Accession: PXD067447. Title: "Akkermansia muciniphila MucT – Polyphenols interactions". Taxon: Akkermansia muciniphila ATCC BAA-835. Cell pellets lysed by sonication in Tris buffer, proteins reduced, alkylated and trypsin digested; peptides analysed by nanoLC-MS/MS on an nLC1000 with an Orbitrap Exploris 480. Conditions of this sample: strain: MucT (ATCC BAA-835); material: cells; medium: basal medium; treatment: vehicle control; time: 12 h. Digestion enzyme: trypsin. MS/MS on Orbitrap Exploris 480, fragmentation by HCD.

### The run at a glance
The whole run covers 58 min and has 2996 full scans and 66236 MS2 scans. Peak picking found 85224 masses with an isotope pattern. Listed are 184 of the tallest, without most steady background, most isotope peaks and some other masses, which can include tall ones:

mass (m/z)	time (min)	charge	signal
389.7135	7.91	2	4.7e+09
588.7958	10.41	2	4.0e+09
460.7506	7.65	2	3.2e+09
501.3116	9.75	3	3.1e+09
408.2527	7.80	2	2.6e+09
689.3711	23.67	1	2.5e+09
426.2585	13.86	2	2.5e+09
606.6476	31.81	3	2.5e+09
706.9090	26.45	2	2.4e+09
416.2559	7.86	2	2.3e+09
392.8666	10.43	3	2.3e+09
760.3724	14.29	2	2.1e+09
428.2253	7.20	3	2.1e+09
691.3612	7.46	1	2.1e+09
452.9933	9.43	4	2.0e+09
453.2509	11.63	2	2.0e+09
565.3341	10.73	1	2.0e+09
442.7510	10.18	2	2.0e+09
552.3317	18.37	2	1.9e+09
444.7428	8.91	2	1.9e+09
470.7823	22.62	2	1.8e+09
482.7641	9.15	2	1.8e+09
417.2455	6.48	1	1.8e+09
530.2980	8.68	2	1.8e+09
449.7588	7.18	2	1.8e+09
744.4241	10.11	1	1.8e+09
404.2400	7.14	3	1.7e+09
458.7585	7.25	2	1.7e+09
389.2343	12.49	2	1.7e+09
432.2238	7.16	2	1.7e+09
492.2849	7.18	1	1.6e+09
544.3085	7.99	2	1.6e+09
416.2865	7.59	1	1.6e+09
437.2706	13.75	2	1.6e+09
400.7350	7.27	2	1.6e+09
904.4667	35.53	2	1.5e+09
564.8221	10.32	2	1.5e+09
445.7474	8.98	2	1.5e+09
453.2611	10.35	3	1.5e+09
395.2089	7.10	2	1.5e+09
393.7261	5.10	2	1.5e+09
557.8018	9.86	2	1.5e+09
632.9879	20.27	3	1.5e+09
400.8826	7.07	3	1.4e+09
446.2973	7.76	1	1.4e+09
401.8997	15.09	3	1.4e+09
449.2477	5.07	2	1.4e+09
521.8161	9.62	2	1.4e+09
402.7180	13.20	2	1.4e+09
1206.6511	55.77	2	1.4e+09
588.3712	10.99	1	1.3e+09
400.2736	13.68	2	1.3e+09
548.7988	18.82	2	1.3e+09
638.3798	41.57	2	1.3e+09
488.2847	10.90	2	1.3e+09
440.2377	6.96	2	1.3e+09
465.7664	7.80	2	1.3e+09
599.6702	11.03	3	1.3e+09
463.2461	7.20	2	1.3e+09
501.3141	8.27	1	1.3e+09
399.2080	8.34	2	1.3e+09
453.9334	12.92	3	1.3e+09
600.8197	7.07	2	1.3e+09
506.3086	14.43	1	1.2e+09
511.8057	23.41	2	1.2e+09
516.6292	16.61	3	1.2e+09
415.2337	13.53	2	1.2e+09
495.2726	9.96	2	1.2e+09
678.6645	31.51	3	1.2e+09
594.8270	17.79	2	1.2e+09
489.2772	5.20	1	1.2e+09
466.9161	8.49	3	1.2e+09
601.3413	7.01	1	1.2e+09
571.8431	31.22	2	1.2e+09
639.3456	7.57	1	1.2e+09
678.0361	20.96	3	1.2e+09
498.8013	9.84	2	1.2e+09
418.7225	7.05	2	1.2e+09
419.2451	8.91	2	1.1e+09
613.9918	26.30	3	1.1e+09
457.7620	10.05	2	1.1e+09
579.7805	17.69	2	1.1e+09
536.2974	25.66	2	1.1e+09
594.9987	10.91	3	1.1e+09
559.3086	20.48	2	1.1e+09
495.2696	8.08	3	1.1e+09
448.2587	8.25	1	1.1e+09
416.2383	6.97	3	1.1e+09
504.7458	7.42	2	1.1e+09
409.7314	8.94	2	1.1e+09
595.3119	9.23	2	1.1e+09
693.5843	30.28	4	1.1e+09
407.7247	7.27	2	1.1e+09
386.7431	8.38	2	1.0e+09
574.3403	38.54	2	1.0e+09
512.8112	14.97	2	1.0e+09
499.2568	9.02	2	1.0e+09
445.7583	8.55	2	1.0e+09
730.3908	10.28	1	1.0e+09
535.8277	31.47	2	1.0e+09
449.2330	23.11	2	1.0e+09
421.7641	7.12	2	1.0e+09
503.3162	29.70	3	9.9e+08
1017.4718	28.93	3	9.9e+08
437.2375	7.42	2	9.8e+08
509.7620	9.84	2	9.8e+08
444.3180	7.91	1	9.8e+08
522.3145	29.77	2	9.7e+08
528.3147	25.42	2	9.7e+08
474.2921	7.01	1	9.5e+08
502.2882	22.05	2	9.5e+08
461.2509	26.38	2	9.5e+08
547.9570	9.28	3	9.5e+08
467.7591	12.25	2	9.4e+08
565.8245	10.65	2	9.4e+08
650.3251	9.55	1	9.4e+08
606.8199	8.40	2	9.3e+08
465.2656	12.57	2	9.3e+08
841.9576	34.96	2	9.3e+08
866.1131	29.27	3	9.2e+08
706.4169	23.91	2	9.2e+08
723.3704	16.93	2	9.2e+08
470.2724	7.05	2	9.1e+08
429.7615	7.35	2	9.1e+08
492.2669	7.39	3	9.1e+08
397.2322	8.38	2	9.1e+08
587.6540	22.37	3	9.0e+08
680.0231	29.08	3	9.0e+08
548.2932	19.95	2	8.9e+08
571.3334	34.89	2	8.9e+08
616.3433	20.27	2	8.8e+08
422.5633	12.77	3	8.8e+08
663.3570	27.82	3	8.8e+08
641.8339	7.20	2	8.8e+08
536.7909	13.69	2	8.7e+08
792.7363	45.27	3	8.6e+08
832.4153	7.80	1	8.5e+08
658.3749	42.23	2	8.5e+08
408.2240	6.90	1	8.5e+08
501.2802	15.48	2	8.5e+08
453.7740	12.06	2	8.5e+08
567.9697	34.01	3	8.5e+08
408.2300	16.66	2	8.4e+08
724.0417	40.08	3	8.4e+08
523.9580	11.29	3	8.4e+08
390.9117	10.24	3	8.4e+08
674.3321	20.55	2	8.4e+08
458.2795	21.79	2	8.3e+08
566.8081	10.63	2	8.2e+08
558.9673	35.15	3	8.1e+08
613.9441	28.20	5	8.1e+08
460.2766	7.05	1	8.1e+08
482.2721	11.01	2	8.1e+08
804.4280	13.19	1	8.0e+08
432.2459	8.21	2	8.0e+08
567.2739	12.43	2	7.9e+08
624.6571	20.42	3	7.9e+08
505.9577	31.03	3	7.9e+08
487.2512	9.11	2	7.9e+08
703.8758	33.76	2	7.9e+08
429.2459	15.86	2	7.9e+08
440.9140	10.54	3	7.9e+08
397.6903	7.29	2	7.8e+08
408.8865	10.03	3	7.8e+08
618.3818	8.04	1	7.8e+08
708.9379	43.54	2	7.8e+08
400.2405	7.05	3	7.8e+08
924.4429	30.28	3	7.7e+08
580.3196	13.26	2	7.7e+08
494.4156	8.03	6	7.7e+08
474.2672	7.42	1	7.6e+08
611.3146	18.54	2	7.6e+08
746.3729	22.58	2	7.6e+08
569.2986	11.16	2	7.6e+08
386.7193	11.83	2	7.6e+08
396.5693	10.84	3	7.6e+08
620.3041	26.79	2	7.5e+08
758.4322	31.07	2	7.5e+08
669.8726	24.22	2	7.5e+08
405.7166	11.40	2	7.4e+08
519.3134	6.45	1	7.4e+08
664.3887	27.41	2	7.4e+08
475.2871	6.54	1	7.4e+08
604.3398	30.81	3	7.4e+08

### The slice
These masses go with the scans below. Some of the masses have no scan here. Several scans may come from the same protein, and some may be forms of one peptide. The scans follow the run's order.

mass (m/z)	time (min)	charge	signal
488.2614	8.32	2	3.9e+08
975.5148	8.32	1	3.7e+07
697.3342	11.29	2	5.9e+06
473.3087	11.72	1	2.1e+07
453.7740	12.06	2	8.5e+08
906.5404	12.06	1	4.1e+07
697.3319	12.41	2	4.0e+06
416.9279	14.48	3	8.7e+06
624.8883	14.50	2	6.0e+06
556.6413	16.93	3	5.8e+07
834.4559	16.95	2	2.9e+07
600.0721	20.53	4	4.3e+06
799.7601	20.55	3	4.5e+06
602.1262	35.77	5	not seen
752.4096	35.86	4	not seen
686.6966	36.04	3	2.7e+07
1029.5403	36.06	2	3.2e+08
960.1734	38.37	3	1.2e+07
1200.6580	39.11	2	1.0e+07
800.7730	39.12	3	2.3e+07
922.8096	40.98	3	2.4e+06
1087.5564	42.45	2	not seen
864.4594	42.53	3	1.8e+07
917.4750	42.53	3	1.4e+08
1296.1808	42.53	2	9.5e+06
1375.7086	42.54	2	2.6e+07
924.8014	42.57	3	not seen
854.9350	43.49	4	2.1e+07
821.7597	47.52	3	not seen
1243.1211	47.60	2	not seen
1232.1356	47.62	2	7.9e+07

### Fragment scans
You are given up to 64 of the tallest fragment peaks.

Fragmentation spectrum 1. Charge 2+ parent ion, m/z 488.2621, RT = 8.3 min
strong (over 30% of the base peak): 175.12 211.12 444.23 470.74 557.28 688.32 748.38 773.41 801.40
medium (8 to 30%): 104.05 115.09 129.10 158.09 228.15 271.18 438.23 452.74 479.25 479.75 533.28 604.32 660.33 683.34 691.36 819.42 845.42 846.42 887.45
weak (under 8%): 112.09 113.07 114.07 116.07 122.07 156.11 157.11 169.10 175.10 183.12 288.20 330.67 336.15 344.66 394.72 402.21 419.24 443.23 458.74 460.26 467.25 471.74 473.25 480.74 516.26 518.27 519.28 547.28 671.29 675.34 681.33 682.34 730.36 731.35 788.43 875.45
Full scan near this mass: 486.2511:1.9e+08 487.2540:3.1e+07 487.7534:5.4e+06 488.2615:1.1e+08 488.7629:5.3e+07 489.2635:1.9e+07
Peak assignments:
ion	m/z
immonium M	104.05
immonium R-NH3	112.09
y1-H2O	157.11
y1-NH3	158.09
y1	175.12
b2-NH3	211.12
b2	228.15
y2-NH3	271.18
y2	288.20
b7-NH3++	336.15
b7++	344.66
y3-NH3	402.21
y3	419.24
b5	443.23
y8-NH3++	444.23
y8++	452.74
precursor-H2O++	479.25
precursor-NH3++	479.75
y4-NH3	516.26
y4	533.28
b6	557.28
y5	604.32
a7	660.33
b7-NH3	671.29
b7	688.32
y6	691.36
y7-H2O	730.36
y7-NH3	731.35
y7	748.38
a8	773.41
b8	801.40
y8-NH3	887.45
Possible sequences:
  ARGSANMIR (99%)
Protein: Large ribosomal subunit protein uL22 (rplV, B2UMT4)

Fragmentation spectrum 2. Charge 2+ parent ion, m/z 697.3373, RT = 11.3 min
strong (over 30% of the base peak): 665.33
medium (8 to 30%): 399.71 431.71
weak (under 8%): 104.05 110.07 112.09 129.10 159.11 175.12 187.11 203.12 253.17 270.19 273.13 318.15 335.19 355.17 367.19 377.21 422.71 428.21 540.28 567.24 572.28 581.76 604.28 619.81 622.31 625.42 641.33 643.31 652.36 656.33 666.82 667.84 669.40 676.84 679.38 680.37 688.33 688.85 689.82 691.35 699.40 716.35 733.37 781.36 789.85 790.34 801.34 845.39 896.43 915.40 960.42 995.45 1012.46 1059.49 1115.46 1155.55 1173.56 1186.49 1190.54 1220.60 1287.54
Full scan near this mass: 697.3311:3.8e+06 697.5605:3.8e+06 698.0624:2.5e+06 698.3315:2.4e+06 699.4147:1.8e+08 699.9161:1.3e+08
Peak assignments:
ion	m/z
immonium M	104.05
immonium R-NH3	112.09
a2	159.11
y1	175.12
b2	187.11
b3	318.15
y6-CH4SO++	335.19
y6++	367.19
y7-CH4SO++	399.71
y7-H2O++	422.71
y7++	431.71
y10-CH4SO++	572.28
y10++	604.28
precursor-CH4SO++	665.33
precursor-H2O++	688.33
y6-NH3	716.35
y6	733.37
y7-NH3	845.39
y8-NH3	960.42
y9-NH3	1059.49
b11-CH4SO	1155.55
y10-NH3	1190.54
Possible sequences:
  SVMVDEGPTM(+15.99)RR (90%)
Protein: Large ribosomal subunit protein uL22 (rplV, B2UMT4)

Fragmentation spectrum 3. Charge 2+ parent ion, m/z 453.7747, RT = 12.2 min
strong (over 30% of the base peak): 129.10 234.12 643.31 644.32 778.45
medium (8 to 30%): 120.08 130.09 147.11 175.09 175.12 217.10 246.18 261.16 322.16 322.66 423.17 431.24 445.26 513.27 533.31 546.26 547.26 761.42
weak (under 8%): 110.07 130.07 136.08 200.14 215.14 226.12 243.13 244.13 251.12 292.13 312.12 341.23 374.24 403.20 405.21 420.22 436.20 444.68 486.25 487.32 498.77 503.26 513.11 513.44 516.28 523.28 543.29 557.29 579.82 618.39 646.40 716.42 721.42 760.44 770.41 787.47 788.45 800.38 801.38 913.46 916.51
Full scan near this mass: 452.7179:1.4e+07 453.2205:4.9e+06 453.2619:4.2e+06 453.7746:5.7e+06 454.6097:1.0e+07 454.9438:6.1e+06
Peak assignments:
ion	m/z
y1-H2O	129.10
y1-NH3	130.09
immonium Y	136.08
y1	147.11
y2-NH3	244.13
y2	261.16
internal-GAY	292.13
y3	374.24
b4-NH3	403.20
internal-GAYL	405.21
b4	420.22
precursor-NH3++	445.26
y4	487.32
b5-NH3	516.28
b5	533.31
b6	646.40
y6	721.42
b7	760.44
y7-NH3	761.42
y7	778.45
Possible sequences:
  KGAYLLNK (99%)
Protein: Large ribosomal subunit protein uL22 (rplV, B2UMT4)

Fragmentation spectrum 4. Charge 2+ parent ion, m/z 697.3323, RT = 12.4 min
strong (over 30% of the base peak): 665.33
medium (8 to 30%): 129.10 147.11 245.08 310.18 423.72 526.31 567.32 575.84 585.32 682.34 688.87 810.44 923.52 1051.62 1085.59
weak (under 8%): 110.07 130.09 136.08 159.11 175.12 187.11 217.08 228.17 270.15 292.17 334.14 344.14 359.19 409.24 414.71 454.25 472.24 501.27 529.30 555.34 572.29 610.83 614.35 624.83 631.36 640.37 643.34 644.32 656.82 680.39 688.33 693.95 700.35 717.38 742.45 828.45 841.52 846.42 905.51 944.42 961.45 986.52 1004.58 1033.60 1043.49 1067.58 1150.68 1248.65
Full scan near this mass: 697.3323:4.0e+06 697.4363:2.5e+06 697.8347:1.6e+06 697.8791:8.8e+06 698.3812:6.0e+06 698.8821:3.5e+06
Peak assignments:
ion	m/z
a2	159.11
y1	175.12
b2	187.11
b3-CH4SO	270.15
b3	334.14
y6++	359.19
y7-H2O++	414.71
y7++	423.72
y5-NH3	643.34
precursor-CH4SO++	665.33
precursor-H2O++	688.33
y6-NH3	700.35
y6	717.38
y7	846.42
y8-NH3	944.42
y8	961.45
y9-NH3	1043.49
Possible sequences:
  SVM(+15.99)VDEGPTMRR (90%)
Protein: Large ribosomal subunit protein uL22 (rplV, B2UMT4)

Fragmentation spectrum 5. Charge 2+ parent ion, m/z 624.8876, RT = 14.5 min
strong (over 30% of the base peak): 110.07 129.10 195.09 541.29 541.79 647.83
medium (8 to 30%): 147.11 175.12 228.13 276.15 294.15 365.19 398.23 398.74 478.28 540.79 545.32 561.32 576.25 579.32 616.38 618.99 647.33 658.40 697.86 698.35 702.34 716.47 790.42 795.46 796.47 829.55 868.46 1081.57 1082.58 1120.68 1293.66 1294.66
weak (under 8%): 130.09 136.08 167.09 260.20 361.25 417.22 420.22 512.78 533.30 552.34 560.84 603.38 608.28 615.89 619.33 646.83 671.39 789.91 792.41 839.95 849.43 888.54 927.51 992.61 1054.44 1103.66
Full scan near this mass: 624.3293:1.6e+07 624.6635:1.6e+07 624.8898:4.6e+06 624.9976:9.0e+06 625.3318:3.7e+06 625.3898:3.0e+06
Against scan 3, this peptide measures about 342.23 Da heavier. Recurring here: scan 3's b4 and y1. Shifted by that mass: scan 3's y2 to 603.38 (y5 here), y3 to 716.47 (y6 here), y4 to 829.55 (y7 here), y7 to 1120.68 (y10 here).
Peak assignments:
ion	m/z
y1-H2O	129.10
y1-NH3	130.09
immonium Y	136.08
y1	147.11
y2	260.20
y3	361.25
b4	420.22
y10++	560.84
y5	603.38
precursor-H2O++	615.89
precursor-NH3++	616.38
y6	716.47
y7	829.55
b8	888.54
y8	992.61
y10-NH3	1103.66
y10	1120.68
Possible sequences:
  KGAYLLNKTLK (99%)
Protein: Large ribosomal subunit protein uL22 (rplV, B2UMT4)
Probably mixed in: HGVALTPDGPMHIKNQR, charge 3, m/z 624.33; its peaks: y1 175.12, b2 195.09, b3 294.15, b4 365.19, y3 417.22, b5 478.28, y4 545.32, b6 579.32, y5 658.40, y6 795.46

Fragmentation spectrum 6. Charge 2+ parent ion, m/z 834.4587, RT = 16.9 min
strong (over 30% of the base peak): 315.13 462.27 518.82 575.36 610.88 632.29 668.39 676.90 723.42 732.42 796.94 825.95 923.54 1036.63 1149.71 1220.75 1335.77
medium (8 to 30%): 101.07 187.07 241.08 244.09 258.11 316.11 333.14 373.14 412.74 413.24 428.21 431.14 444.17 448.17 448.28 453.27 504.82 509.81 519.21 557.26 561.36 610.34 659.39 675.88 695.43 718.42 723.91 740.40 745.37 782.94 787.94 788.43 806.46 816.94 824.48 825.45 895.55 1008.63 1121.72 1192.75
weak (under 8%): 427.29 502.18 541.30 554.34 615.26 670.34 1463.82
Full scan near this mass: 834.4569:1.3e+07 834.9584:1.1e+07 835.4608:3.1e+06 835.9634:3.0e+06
Peak assignments:
ion	m/z
immonium Q	101.07
y2-H2O	187.07
internal-DQ	244.09
internal-QE	258.11
y3-H2O	315.13
y3-NH3	316.11
y3	333.14
internal-DQE	373.14
b7++	412.74
internal-ILAD	413.24
internal-ITVI	427.29
internal-LADQ	428.21
y4-NH3	431.14
internal-ADQE	444.17
y4	448.17
b8-H2O++	453.27
b8++	462.27
y5-NH3	502.18
b9-H2O++	509.81
b9++	518.82
y5	519.21
b10++	575.36
b5	610.34
b11++	610.88
y6-NH3	615.26
y6	632.29
b12-H2O++	659.39
b12++	668.39
a6	695.43
b6	723.42
b13-NH3++	723.91
b13++	732.42
y7	745.37
b14-H2O++	787.94
b14-NH3++	788.43
b14++	796.94
b7-H2O	806.46
b7	824.48
precursor-H2O++	825.45
precursor-NH3++	825.95
a8	895.55
b8	923.54
a9	1008.63
b9	1036.63
a10	1121.72
b10	1149.71
a11	1192.75
b11	1220.75
b12	1335.77
b13	1463.82
Possible sequences:
  KRTSHITVILADQEG (99%)
Protein: Large ribosomal subunit protein uL22 (rplV, B2UMT4)

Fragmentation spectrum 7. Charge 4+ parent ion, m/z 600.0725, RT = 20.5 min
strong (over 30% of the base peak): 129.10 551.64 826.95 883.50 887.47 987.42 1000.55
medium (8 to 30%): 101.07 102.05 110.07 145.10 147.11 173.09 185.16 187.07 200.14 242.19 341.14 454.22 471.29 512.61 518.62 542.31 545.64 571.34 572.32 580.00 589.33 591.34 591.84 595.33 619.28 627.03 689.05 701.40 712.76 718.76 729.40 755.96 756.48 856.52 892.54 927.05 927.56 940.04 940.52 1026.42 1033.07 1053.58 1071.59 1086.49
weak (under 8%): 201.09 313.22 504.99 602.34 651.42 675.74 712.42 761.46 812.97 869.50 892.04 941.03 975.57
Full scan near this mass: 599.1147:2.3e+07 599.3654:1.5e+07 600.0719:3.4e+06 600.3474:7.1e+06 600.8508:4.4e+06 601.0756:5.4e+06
Compared with scan 6, this peptide measures about 729.36 Da heavier. Moved by the same mass, divided by the ion's charge: that scan's b8++ to 826.95 (b15++ here), b9++ to 883.50 (b16++ here), b10++ to 940.04 (b17++ here), b11++ to 975.57 (b18++ here), b12++ to 1033.07 (b19++ here).
Peak assignments:
ion	m/z
immonium Q	101.07
immonium E	102.05
immonium H	110.07
y2-H2O	187.07
b14+++	518.62
b15+++	551.64
b16+++	589.33
b17+++	627.03
b19+++	689.05
b15++	826.95
b16++	883.50
b17++	940.04
b18++	975.57
b19++	1033.07
Possible sequences:
  GSANMIRKRTSHITVILADQEG (90%)
Protein: Large ribosomal subunit protein uL22 (rplV, B2UMT4)

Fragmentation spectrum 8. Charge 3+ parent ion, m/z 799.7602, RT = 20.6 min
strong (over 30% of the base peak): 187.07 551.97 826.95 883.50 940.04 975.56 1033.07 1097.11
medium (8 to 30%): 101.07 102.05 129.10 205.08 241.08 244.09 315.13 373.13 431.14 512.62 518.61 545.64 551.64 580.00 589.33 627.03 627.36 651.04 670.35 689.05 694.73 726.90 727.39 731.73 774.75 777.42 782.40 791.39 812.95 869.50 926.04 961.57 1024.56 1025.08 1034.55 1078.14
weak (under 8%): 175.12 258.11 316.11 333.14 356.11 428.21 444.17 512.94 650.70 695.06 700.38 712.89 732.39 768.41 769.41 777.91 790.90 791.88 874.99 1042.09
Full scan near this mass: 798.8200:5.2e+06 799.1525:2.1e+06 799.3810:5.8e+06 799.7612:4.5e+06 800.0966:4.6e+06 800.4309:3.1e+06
The same neutral mass as scan 7, at another charge and at about the same time. Recurring here: scan 7's b15++, b16++, b17++, b18++ and b19++.
Peak assignments:
ion	m/z
immonium Q	101.07
immonium E	102.05
y2-H2O	187.07
y2	205.08
internal-DQ	244.09
internal-QE	258.11
y3-H2O	315.13
y3-NH3	316.11
y3	333.14
internal-DQE	373.13
internal-LADQ	428.21
y4-NH3	431.14
internal-ADQE	444.17
b12++	670.35
b13++	726.90
b14-H2O++	768.41
b14++	777.42
b15++	826.95
b16-NH3++	874.99
b16++	883.50
b17++	940.04
b18++	975.56
b19-NH3++	1024.56
b19++	1033.07
y18++	1034.55
b20++	1097.11
Possible sequences:
  GSANMIRKRTSHITVILADQEG (90%)
Protein: Large ribosomal subunit protein uL22 (rplV, B2UMT4)

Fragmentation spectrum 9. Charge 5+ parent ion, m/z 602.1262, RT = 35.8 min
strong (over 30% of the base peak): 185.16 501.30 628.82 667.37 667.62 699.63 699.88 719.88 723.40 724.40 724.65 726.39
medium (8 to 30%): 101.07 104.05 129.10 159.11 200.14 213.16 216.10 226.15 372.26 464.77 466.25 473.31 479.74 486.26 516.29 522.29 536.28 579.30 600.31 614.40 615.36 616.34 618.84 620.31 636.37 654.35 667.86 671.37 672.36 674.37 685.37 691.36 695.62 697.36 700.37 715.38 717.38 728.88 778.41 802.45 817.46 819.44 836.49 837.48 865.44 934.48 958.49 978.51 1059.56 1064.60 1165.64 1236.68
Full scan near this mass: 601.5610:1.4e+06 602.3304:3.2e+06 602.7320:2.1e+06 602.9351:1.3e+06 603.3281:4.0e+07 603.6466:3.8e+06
Peak assignments:
ion	m/z
immonium Q	101.07
immonium M	104.05
y1-H2O	129.10
y3	372.26
y4	473.31
b8++	479.74
b13+++	486.26
b9++	536.28
b10++	600.31
y11++	618.84
b11-NH3++	620.31
b11++	628.82
y5	636.37
y12-NH3++	674.37
b12++	685.37
y13-H2O++	717.38
b13-H2O++	719.88
y6	723.40
y13++	726.39
b13++	728.88
b14++	778.41
y15++	819.44
y7	836.49
b8	958.49
y9	1064.60
y10	1165.64
y11	1236.68
Possible sequences:
  KMRDVAQEIQGLSVSQATDILSYTPKK (99%)
Protein: Large ribosomal subunit protein uL22 (rplV, B2UMT4)
Probably mixed in: ISFRELANAGMIPGVTK, charge 3, m/z 602.00; its peaks: y5 501.30, y8 802.45, b7 817.46, b10 1059.56

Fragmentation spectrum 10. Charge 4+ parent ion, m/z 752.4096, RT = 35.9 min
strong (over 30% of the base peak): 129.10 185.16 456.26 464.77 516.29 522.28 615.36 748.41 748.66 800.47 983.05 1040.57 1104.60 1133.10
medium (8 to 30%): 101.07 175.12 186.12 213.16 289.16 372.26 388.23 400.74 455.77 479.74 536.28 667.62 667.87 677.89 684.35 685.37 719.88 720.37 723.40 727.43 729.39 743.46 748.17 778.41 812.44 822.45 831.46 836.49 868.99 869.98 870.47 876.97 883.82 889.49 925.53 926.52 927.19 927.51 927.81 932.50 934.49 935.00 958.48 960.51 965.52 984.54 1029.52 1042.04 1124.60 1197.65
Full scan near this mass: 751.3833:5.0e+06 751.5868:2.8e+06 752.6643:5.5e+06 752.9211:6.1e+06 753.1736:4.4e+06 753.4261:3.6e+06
Same neutral mass as scan 9, in a different charge state and at about the same time. Recurring here: scan 9's b8, b8++, b9++, b12++, b14++, y3, y6 and y7.
Peak assignments:
ion	m/z
immonium Q	101.07
y1-H2O	129.10
y3	372.26
b8++	479.74
b9++	536.28
b6-NH3	684.35
b12++	685.37
b13-H2O++	719.88
b13-NH3++	720.37
y6	723.40
b14++	778.41
y7	836.49
b8	958.48
b19++	1029.52
Possible sequences:
  KMRDVAQEIQGLSVSQATDILSYTPKK (90%)
Protein: Large ribosomal subunit protein uL22 (rplV, B2UMT4)

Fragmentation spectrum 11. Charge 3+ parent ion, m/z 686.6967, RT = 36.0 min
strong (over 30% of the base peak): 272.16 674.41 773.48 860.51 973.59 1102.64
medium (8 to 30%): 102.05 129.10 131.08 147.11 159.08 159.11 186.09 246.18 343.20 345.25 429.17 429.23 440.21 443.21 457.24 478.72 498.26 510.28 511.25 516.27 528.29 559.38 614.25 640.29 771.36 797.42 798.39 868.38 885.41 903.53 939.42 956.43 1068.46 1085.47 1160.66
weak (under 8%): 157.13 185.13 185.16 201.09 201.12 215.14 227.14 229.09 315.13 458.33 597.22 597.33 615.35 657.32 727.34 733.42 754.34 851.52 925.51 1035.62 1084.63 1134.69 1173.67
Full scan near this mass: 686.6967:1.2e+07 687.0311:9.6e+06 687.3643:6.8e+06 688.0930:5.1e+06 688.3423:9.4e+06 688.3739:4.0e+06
Peak assignments:
ion	m/z
immonium E	102.05
y1-H2O	129.10
a2	131.08
y1	147.11
internal-AL-CO	157.13
b2	159.08
internal-AL	185.13
internal-AN	186.09
internal-AE	201.09
internal-LS	201.12
internal-TL	215.14
internal-NN	229.09
y2	246.18
b3	272.16
internal-NAE	315.13
b4	343.20
y3	345.25
internal-NAEN	429.17
internal-ELSV	429.23
b5-NH3	440.21
b5	457.24
y4	458.33
b6-NH3	511.25
y5	559.38
b7-NH3	640.29
b7	657.32
y6	674.41
b8-NH3	754.34
b8	771.36
y7	773.48
y8	860.51
b9-NH3	868.38
b9	885.41
b10-NH3	939.42
y9	973.59
b11-NH3	1068.46
y10-H2O	1084.63
y10	1102.64
y11	1173.67
Possible sequences:
  SALANAENNAELSVDTLVVK (99%)
Protein: Large ribosomal subunit protein uL22 (rplV, B2UMT4)

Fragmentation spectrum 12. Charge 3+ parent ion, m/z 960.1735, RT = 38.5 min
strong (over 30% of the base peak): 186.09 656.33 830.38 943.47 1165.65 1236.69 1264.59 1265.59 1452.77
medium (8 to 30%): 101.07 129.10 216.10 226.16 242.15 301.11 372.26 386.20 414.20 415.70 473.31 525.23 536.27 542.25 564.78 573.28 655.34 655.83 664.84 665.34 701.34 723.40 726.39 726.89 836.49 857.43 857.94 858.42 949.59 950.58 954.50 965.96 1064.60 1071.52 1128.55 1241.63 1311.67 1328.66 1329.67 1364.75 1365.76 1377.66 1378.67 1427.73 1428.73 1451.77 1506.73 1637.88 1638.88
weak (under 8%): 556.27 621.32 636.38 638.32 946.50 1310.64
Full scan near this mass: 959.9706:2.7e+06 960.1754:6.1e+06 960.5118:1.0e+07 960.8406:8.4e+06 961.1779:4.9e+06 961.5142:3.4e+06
Compared with scan 9, the neutral mass is about 128.10 Da lighter. The peaks in common include that scan's y4, y5, y6, y7, y9, y10, y11 and y13++. Moved by the same mass, divided by the ion's charge: scan 9's b8 to 830.38 (b7 here), b8++ to 415.70 (b7++ here), b10++ to 536.27 (b9++ here), b11++ to 564.78 (b10++ here), b12++ to 621.32 (b11++ here).
Peak assignments:
ion	m/z
immonium Q	101.07
y1-H2O	129.10
internal-SQ	216.10
internal-PK	226.16
internal-IQ	242.15
y3	372.26
internal-QGLS	386.20
b7++	415.70
y4	473.31
b9++	536.27
b10++	564.78
b5	573.28
b11++	621.32
y5	636.38
b12-H2O++	655.83
b12-H2O++ 13C	656.33
b12++	664.84
b12++ 13C	665.34
b6	701.34
y6	723.40
y13++	726.39
y13++ 13C	726.89
b7	830.38
y7	836.49
b16++	857.43
b16++ 13C	857.94
b8	943.47
precursor-NH3+++	954.50
y9	1064.60
b9	1071.52
b10	1128.55
y10	1165.65
y11	1236.69
b11	1241.63
b12-H2O	1310.64
b12	1328.66
b12 13C	1329.67
y12	1364.75
y12 13C	1365.76
b13	1427.73
b13 13C	1428.73
y13	1451.77
y13 13C	1452.77
y15	1637.88
y15 13C	1638.88
Possible sequences:
  MRDVAQEIQGLSVSQATDILSYTPKK (99%)
Protein: Large ribosomal subunit protein uL22 (rplV, B2UMT4)
Probably mixed in: NADIQLPVVEMSVDSACK, charge 2, m/z 959.96; its peaks: b2 186.09, b3 301.11, b4 414.20, b5 542.25, b6 655.34, y12 1264.59

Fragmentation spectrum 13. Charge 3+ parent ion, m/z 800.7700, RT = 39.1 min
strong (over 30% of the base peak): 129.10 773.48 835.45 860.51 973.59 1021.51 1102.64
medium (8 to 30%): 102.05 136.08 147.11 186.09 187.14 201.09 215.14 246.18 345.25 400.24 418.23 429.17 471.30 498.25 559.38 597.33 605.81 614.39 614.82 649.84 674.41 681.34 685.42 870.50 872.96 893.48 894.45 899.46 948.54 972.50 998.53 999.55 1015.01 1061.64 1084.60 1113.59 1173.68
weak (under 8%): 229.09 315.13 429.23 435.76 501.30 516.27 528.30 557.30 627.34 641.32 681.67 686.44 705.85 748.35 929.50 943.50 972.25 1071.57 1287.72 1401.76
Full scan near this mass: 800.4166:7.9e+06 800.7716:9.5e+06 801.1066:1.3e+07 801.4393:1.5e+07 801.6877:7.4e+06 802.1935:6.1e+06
Against scan 11, the neutral mass is about 342.22 Da heavier. Recurring here: scan 11's y3, y5, y6, y7, y8, y9, y10 and y11. Shifted by that mass: scan 11's b2 to 501.30 (b5 here), b3 to 614.39 (b6 here), b4 to 685.42 (b7 here), b7 to 999.55 (b10 here), b8 to 1113.59 (b11 here).
Peak assignments:
ion	m/z
immonium E	102.05
y1-H2O	129.10
y1	147.11
internal-AN	186.09
a2	187.14
internal-AE	201.09
b2	215.14
internal-NN	229.09
y2	246.18
y3	345.25
internal-NAEN	429.17
b9++	435.76
b5	501.30
b11++	557.30
y5	559.38
b12-NH3++	605.81
b6	614.39
b13-NH3++	641.32
b13++	649.84
y6	674.41
b7	685.42
b14-NH3++	705.85
y7	773.48
y8	860.51
b9	870.50
y9	973.59
b10	999.55
y10	1102.64
b11	1113.59
y11	1173.68
y12	1287.72
y13	1401.76
Possible sequences:
  TLKSALANAENNAELSVDTLVVK (99%)
Protein: Large ribosomal subunit protein uL22 (rplV, B2UMT4)

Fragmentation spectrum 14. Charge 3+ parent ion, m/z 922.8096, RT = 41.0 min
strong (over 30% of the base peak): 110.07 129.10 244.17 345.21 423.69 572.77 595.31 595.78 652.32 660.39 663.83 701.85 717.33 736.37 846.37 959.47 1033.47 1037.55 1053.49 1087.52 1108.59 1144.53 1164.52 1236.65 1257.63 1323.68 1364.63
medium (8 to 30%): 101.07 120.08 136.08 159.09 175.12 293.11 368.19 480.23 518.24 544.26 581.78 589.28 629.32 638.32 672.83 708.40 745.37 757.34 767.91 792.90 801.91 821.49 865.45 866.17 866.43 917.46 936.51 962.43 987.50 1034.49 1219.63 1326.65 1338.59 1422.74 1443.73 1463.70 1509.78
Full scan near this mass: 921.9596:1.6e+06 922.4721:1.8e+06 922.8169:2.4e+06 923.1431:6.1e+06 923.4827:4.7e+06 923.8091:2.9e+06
Peak assignments:
ion	m/z
immonium Q	101.07
y1-H2O	129.10
immonium Y	136.08
y2	244.17
y3	345.21
b7++	423.69
b8++	480.23
b4	518.24
b9++	544.26
b10++	572.77
b5	589.28
y5	595.31
b11++	629.32
b12-H2O++	663.83
b12++	672.83
y6	708.40
b6	717.33
y7	821.49
b7	846.37
y8	936.51
b8	959.47
y9	1037.55
b9	1087.52
y10	1108.59
b10	1144.53
y11-NH3	1219.63
y11	1236.65
b11	1257.63
y12	1323.68
b12-H2O	1326.65
y13	1422.74
b13	1443.73
y14	1509.78
Possible sequences:
  M(+15.99)RDVAQEIQGLSVSQATDILSYTPK (99%)
Protein: Large ribosomal subunit protein uL22 (rplV, B2UMT4)
Probably mixed in: GNRENWPGAAHLVSIMAQMDDNIAR, charge 3, m/z 922.78; its peaks: y1 175.12, y8 962.43, y9 1033.47, b10 1053.49, y10 1164.52, y12 1364.63, y13 1463.70

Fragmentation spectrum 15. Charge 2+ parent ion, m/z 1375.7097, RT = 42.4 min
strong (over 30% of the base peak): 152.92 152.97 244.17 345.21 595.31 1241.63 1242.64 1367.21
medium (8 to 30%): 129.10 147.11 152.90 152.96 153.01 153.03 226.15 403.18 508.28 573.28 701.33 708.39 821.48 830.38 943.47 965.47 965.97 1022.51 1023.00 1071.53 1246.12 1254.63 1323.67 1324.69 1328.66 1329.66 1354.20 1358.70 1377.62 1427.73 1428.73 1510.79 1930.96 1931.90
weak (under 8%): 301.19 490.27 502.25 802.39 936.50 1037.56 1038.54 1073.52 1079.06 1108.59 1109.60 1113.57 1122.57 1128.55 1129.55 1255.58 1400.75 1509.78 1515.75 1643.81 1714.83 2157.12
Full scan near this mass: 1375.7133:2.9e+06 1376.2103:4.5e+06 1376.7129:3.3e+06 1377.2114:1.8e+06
Compared with scan 14, the neutral mass is about 16.00 Da lighter. Recurring here: that scan's y5, y6, y7, y8, y9, y10, y12 and y14. Moved by the same mass: that scan's b5 to 573.28, b6 to 701.33, b7 to 830.38, b8 to 943.47, b9 to 1071.53.
Peak assignments:
ion	m/z
y1-H2O	129.10
y1	147.11
y2-H2O	226.15
y2	244.17
y3	345.21
b3	403.18
y4-H2O	490.27
b4	502.25
y4	508.28
b5	573.28
y5	595.31
b6	701.33
y6	708.39
y7	821.48
b7	830.38
y8	936.50
b8	943.47
b18++	965.47
b18++ 13C	965.97
y9	1037.56
b9	1071.53
y10	1108.59
b10	1128.55
b10 13C	1129.55
b11	1241.63
b11 13C	1242.64
y12	1323.67
b12	1328.66
b12 13C	1329.66
b13	1427.73
b13 13C	1428.73
y14	1509.78
y14 13C	1510.79
Possible sequences:
  MRDVAQEIQGLSVSQATDILSYTPK (99%)
Protein: Large ribosomal subunit protein uL22 (rplV, B2UMT4)

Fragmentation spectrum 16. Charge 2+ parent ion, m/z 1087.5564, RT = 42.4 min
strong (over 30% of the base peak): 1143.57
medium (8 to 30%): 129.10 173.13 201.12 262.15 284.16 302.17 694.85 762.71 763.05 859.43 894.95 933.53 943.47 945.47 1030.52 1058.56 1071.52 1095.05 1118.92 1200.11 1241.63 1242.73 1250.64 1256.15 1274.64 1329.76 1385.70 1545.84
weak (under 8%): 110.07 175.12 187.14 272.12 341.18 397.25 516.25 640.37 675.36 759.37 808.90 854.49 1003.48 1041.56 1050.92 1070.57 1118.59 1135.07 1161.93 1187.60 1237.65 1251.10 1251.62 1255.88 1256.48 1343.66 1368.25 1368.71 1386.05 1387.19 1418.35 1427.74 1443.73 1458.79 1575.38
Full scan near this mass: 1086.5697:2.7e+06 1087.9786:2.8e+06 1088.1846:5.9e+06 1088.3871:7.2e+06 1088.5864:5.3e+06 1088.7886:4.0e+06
Compared with scan 15, the neutral mass is about 576.31 Da lighter. Shared peaks include scan 15's b8, b9, b11 and b13.
Peak assignments:
ion	m/z
b8	943.47
b9	1071.52
b11	1241.63
b13	1427.74
Possible sequences:
  MRDVAQEIQGLSVSQATDIL (60%)
Protein: Large ribosomal subunit protein uL22 (rplV, B2UMT4), if the peptide is right

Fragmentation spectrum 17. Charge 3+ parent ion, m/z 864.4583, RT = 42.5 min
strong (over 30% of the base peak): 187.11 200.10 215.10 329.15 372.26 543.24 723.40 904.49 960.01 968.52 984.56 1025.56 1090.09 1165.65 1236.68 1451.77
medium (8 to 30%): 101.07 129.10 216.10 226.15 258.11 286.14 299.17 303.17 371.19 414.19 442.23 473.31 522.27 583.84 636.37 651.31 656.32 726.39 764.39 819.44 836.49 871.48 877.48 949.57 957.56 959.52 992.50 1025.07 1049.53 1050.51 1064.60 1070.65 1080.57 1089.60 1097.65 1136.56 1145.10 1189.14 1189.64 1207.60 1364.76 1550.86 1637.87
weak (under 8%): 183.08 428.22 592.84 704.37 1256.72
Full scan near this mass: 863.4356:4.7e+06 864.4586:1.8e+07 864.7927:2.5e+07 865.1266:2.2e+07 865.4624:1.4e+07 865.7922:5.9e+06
Compared with scan 12, this peptide measures about 287.15 Da lighter. Shared peaks include scan 12's y6, y7, y9, y10, y11, y13, y13++ and y15. Moved by the same mass: that scan's b5 to 286.14 (b3 here), b7 to 543.24 (b5 here), b8 to 656.32 (b6 here).
Peak assignments:
ion	m/z
immonium Q	101.07
y1-H2O	129.10
a2	187.11
internal-AQ	200.10
b2	215.10
internal-PK	226.15
internal-QE	258.11
b3	286.14
internal-VAQ	299.17
internal-AQE	329.15
internal-QEI	371.19
y3	372.26
internal-VAQE	428.22
internal-AQEI	442.23
y4	473.31
b5	543.24
y5	636.37
b6	656.32
y6	723.40
y13++	726.39
y15++	819.44
y7	836.49
y17++	904.49
y8	949.57
y18-H2O++	959.52
y18-NH3++	960.01
y18++	968.52
y19++	1025.07
y19++ 13C	1025.56
y9	1064.60
y20-H2O++	1080.57
y21-NH3++	1145.10
y10	1165.65
y22++	1189.14
y22++ 13C	1189.64
y11	1236.68
y13	1451.77
y15	1637.87
Possible sequences:
  DVAQEIQGLSVSQATDILSYTPKK (99%)
Protein: Large ribosomal subunit protein uL22 (rplV, B2UMT4)

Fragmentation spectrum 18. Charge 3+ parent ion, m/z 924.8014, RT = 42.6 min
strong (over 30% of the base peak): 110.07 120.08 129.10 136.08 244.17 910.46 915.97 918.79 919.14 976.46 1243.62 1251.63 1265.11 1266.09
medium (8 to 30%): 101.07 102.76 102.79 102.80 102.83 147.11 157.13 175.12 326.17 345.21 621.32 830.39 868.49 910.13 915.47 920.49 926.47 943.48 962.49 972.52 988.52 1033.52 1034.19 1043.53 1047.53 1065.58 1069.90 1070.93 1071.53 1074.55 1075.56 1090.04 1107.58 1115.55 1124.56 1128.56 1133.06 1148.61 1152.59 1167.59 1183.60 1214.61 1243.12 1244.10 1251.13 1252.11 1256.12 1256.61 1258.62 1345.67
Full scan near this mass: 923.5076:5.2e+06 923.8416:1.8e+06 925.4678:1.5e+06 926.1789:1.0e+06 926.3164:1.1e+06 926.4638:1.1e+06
Compared with scan 15, the neutral mass is about 21.98 Da heavier. Recurring here: that scan's b7, b8, b9, b10, y1, y2 and y3. Shifted by that mass, divided by the ion's charge: that scan's b18++ to 976.46, y12 to 1345.67.
Peak assignments:
ion	m/z
immonium Q	101.07
y1-H2O	129.10
immonium Y	136.08
y1	147.11
y2	244.17
y3	345.21
b11++	621.32
b7	830.39
y17++	915.47
y17++ 13C	915.97
precursor-H2O+++	918.79
precursor-NH3+++	919.14
b8	943.48
b18++	976.46
a9	1043.53
b9	1071.53
b21-NH3++	1124.56
b10	1128.56
b21++	1133.06
b22++	1214.61
y23++	1243.12
y23++ 13C	1243.62
b23-H2O++	1256.12
b23-NH3++	1256.61
y11	1258.62
b23++	1265.11
y12	1345.67
Possible sequences:
  MRDVAQEIQGLSVSQATDILSYTPK with a sodium ion in place of a proton (+21.982 Da) (unlocalised) (90%)
Protein: Large ribosomal subunit protein uL22 (rplV, B2UMT4)

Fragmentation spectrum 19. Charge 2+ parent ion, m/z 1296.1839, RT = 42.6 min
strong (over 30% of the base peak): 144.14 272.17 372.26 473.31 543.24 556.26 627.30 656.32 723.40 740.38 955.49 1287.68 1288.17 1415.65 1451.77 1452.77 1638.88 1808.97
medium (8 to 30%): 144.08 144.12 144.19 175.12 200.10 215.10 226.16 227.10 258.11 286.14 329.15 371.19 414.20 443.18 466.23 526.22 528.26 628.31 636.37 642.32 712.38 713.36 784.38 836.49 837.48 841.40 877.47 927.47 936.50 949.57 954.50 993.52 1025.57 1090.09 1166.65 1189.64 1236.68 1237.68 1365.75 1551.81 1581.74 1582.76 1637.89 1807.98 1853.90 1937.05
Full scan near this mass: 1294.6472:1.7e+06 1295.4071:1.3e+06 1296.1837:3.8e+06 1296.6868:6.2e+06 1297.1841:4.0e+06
The same neutral mass as scan 17, in a different charge state and at about the same time. Shared peaks include scan 17's y4, y5, y6, y7, y8, y11, y13 and y15.
Peak assignments:
ion	m/z
b2	215.10
b3	286.14
internal-AQE	329.15
internal-QEI	371.19
y3	372.26
b4	414.20
y4	473.31
b5-NH3	526.22
b5	543.24
y5	636.37
b6	656.32
y6	723.40
b7	784.38
y7	836.49
b8	841.40
y8	949.57
b9	954.50
y11	1236.68
y11 13C	1237.68
precursor-NH3++	1287.68
precursor-NH3++ 13C	1288.17
y13	1451.77
y13 13C	1452.77
y15	1637.89
y17	1807.98
Possible sequences:
  DVAQEIQGLSVSQATDILSYTPKK (99%)
Protein: Large ribosomal subunit protein uL22 (rplV, B2UMT4)
Probably mixed in: ALPESELPVLQPDLDDFAPTGDPR, charge 2, m/z 1296.64; its peaks: y1 175.12, y2 272.17, b6 627.30, y6 642.32, y7 713.36, b7 740.38, b9 936.50

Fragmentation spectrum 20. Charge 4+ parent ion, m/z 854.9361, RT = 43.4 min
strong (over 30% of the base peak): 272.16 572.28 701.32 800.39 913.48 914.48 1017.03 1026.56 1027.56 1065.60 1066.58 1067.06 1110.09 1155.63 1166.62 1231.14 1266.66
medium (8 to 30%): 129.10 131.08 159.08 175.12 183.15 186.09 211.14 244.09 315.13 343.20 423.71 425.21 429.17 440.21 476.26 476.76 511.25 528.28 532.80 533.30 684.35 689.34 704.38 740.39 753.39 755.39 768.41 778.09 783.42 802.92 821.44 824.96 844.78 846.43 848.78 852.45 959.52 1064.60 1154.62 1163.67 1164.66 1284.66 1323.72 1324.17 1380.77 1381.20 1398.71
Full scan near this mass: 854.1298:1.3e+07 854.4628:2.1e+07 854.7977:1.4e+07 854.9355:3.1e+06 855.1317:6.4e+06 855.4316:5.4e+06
Compared with scan 11, the neutral mass is about 1358.65 Da heavier. Shared peaks include scan 11's b2, b3 and b4.
Peak assignments:
ion	m/z
a2	131.08
b2	159.08
y1	175.12
internal-AN	186.09
internal-EN	244.09
b3	272.16
internal-NAE	315.13
b4	343.20
y7++	423.71
internal-NAEN	429.17
b5-NH3	440.21
b6-NH3	511.25
b6	528.28
y12++	689.34
y20+++	740.39
y13++	753.39
y21+++	778.09
y14++	802.92
y23+++	844.78
y7	846.43
y15++	852.45
y17++	959.52
y18++	1017.03
y20++	1110.09
y21++	1166.62
y22++	1231.14
y23++	1266.66
Possible sequences:
  SALANAENNAELSVDTLVVKSVMVDEGPTMRR (99%)
Protein: Large ribosomal subunit protein uL22 (rplV, B2UMT4)
Probably mixed in: VPSKEEIAPIVNEQLIVEFYSR, charge 3, m/z 854.13; its peaks: y4 572.28, y5 701.32, b7 783.42, y6 800.39, y7 913.48, y8 1026.56, b10 1064.60, y9 1154.62, b11 1163.67

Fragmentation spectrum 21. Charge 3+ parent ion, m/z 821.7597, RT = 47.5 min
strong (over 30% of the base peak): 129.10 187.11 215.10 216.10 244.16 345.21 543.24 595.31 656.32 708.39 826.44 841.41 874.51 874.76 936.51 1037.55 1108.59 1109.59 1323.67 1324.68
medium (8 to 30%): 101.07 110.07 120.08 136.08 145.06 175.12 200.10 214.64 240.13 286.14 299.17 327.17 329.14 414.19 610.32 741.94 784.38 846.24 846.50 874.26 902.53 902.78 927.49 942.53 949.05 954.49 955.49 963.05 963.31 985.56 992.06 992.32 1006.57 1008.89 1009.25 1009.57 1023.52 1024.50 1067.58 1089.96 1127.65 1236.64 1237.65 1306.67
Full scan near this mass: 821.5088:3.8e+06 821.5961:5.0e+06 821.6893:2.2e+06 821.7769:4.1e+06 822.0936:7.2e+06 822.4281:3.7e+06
Against scan 17, the neutral mass is about 128.10 Da lighter. Recurring here: scan 17's b2, b3, b5 and b6. Moved by the same mass: scan 17's y3 to 244.16 (y2 here), y4 to 345.21 (y3 here), y6 to 595.31 (y5 here), y7 to 708.39 (y6 here), y9 to 936.51 (y8 here).
Peak assignments:
ion	m/z
immonium Q	101.07
y1-H2O	129.10
immonium Y	136.08
a2	187.11
internal-AQ	200.10
b2	215.10
internal-SQ	216.10
y2	244.16
b3	286.14
internal-VAQ	299.17
internal-AQE	329.14
y3	345.21
b4	414.19
b5	543.24
y5	595.31
b6	656.32
y6	708.39
b7	784.38
b8	841.41
y8	936.51
b9	954.49
b10-H2O	1023.52
b10-NH3	1024.50
y9	1037.55
y10	1108.59
y10 13C	1109.59
y11	1236.64
y11 13C	1237.65
y12	1323.67
y12 13C	1324.68
Possible sequences:
  DVAQEIQGLSVSQATDILSYTPK (99%)
Protein: Large ribosomal subunit protein uL22 (rplV, B2UMT4)

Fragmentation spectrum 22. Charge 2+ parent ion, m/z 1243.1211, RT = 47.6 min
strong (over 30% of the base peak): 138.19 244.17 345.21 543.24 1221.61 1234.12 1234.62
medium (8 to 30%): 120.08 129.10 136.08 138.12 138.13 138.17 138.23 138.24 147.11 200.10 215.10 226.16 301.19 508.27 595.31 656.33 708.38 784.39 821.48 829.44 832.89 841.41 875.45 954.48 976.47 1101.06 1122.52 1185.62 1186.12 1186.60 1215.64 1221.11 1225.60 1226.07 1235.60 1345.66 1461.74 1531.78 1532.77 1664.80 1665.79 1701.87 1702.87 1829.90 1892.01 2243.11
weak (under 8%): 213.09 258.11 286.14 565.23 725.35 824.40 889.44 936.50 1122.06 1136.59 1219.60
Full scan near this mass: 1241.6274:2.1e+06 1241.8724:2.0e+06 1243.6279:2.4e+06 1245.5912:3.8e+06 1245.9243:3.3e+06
Compared with scan 21, this peptide measures about 21.97 Da heavier. The peaks in common include that scan's b6, b7, b8, b9, y2, y3, y5 and y6. Moved by the same mass: that scan's y12 to 1345.66.
Peak assignments:
ion	m/z
y1-H2O	129.10
immonium Y	136.08
y1	147.11
internal-AQ	200.10
b2	215.10
y2-H2O	226.16
y2	244.17
internal-QE	258.11
b3	286.14
y3	345.21
y4	508.27
b5	543.24
y5	595.31
b6	656.33
y6	708.38
b7	784.39
y7	821.48
b8	841.41
b9	954.48
y22++	1185.62
y22++ 13C	1186.12
precursor-H2O++	1234.12
precursor-NH3++	1234.62
y12	1345.66
y14	1531.78
y14 13C	1532.77
b16	1664.80
b16 13C	1665.79
y16	1701.87
y16 13C	1702.87
Possible sequences:
  DVAQEIQGLSVSQATDILSYTPK, carrying a sodium ion in place of a proton (+21.982 Da) at an undetermined site (90%)
Protein: Large ribosomal subunit protein uL22 (rplV, B2UMT4)

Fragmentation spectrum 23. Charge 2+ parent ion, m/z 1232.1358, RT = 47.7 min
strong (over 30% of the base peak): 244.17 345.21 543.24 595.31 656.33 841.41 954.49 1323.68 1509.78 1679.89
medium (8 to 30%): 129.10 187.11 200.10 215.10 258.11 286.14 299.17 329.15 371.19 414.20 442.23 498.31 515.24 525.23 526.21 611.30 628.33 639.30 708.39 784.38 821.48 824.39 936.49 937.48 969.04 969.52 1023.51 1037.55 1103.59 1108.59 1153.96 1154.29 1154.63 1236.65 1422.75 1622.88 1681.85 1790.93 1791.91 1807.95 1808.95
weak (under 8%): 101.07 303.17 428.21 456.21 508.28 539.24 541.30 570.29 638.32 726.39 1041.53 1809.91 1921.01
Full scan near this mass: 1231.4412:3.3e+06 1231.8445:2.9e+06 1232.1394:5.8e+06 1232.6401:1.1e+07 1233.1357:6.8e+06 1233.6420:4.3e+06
Same neutral mass as scan 21, in a different charge state and at about the same time. Recurring here: scan 21's y3, y5, y6, y8, y9, y10, y11 and y12.
Peak assignments:
ion	m/z
immonium Q	101.07
y1-H2O	129.10
a2	187.11
internal-AQ	200.10
b2	215.10
y2	244.17
internal-QE	258.11
b3	286.14
internal-VAQ	299.17
internal-AQE	329.15
y3	345.21
internal-QEI	371.19
b4	414.20
internal-VAQE	428.21
internal-AQEI	442.23
y4	508.28
a5	515.24
b5-H2O	525.23
b5-NH3	526.21
b5	543.24
y5	595.31
a6	628.33
b6-H2O	638.32
b6-NH3	639.30
b6	656.33
y6	708.39
b7	784.38
y7	821.48
b8	841.41
y8	936.49
b9	954.49
b10-H2O	1023.51
y9	1037.55
b10	1041.53
y10	1108.59
y11	1236.65
y12	1323.68
y13	1422.75
y14	1509.78
y15	1622.88
y16	1679.89
y17-NH3	1790.93
y17	1807.95
y17 13C	1808.95
y18	1921.01
Possible sequences:
  DVAQEIQGLSVSQATDILSYTPK (99%)
Protein: Large ribosomal subunit protein uL22 (rplV, B2UMT4)

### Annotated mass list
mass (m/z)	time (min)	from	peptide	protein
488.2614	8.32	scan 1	ARGSANMIR	rplV
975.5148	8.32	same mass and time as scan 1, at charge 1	ARGSANMIR	rplV
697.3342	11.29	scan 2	SVMVDEGPTM(+15.99)RR	rplV
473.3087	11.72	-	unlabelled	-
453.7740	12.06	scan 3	KGAYLLNK	rplV
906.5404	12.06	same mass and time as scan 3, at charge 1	KGAYLLNK	rplV
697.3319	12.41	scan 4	SVM(+15.99)VDEGPTMRR	rplV
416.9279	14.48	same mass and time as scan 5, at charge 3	KGAYLLNKTLK	rplV
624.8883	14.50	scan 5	KGAYLLNKTLK	rplV
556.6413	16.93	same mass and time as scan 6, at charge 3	KRTSHITVILADQEG	rplV
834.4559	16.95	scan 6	KRTSHITVILADQEG	rplV
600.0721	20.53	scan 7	GSANMIRKRTSHITVILADQEG	rplV
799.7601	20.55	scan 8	GSANMIRKRTSHITVILADQEG	rplV
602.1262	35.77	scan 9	KMRDVAQEIQGLSVSQATDILSYTPKK	rplV
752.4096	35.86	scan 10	KMRDVAQEIQGLSVSQATDILSYTPKK	rplV
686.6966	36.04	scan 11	SALANAENNAELSVDTLVVK	rplV
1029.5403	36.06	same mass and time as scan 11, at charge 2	SALANAENNAELSVDTLVVK	rplV
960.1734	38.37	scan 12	MRDVAQEIQGLSVSQATDILSYTPKK	rplV
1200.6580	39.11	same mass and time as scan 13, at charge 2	TLKSALANAENNAELSVDTLVVK	rplV
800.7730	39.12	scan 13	TLKSALANAENNAELSVDTLVVK	rplV
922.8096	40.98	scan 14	M(+15.99)RDVAQEIQGLSVSQATDILSYTPK	rplV
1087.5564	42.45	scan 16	MRDVAQEIQGLSVSQATDIL (uncertain)	rplV, if the peptide is right
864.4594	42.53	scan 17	DVAQEIQGLSVSQATDILSYTPKK	rplV
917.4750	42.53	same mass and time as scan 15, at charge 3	MRDVAQEIQGLSVSQATDILSYTPK	rplV
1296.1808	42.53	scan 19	DVAQEIQGLSVSQATDILSYTPKK	rplV
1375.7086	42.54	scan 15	MRDVAQEIQGLSVSQATDILSYTPK	rplV
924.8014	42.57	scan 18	MRDVAQEIQGLSVSQATDILSYTPK and a sodium ion in place of a proton (+21.982 Da), position not fixed by the fragments	rplV
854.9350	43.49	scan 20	SALANAENNAELSVDTLVVKSVMVDEGPTMRR	rplV
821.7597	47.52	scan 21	DVAQEIQGLSVSQATDILSYTPK	rplV
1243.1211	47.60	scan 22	DVAQEIQGLSVSQATDILSYTPK plus a sodium ion in place of a proton (+21.982 Da), site not determined	rplV
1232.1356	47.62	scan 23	DVAQEIQGLSVSQATDILSYTPK	rplV

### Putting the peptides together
- Scans 1, 2, 3, 4, 5, 6, 7, 8, 9, 10, 11, 12, 13, 14, 15, 17, 18, 19, 20, 21, 22 and 23: 14 peptides of Large ribosomal subunit protein uL22 (rplV, B2UMT4). These scans cover residues 16-84 and 89-112 of its 112 residues. Scan 16 may belong here too.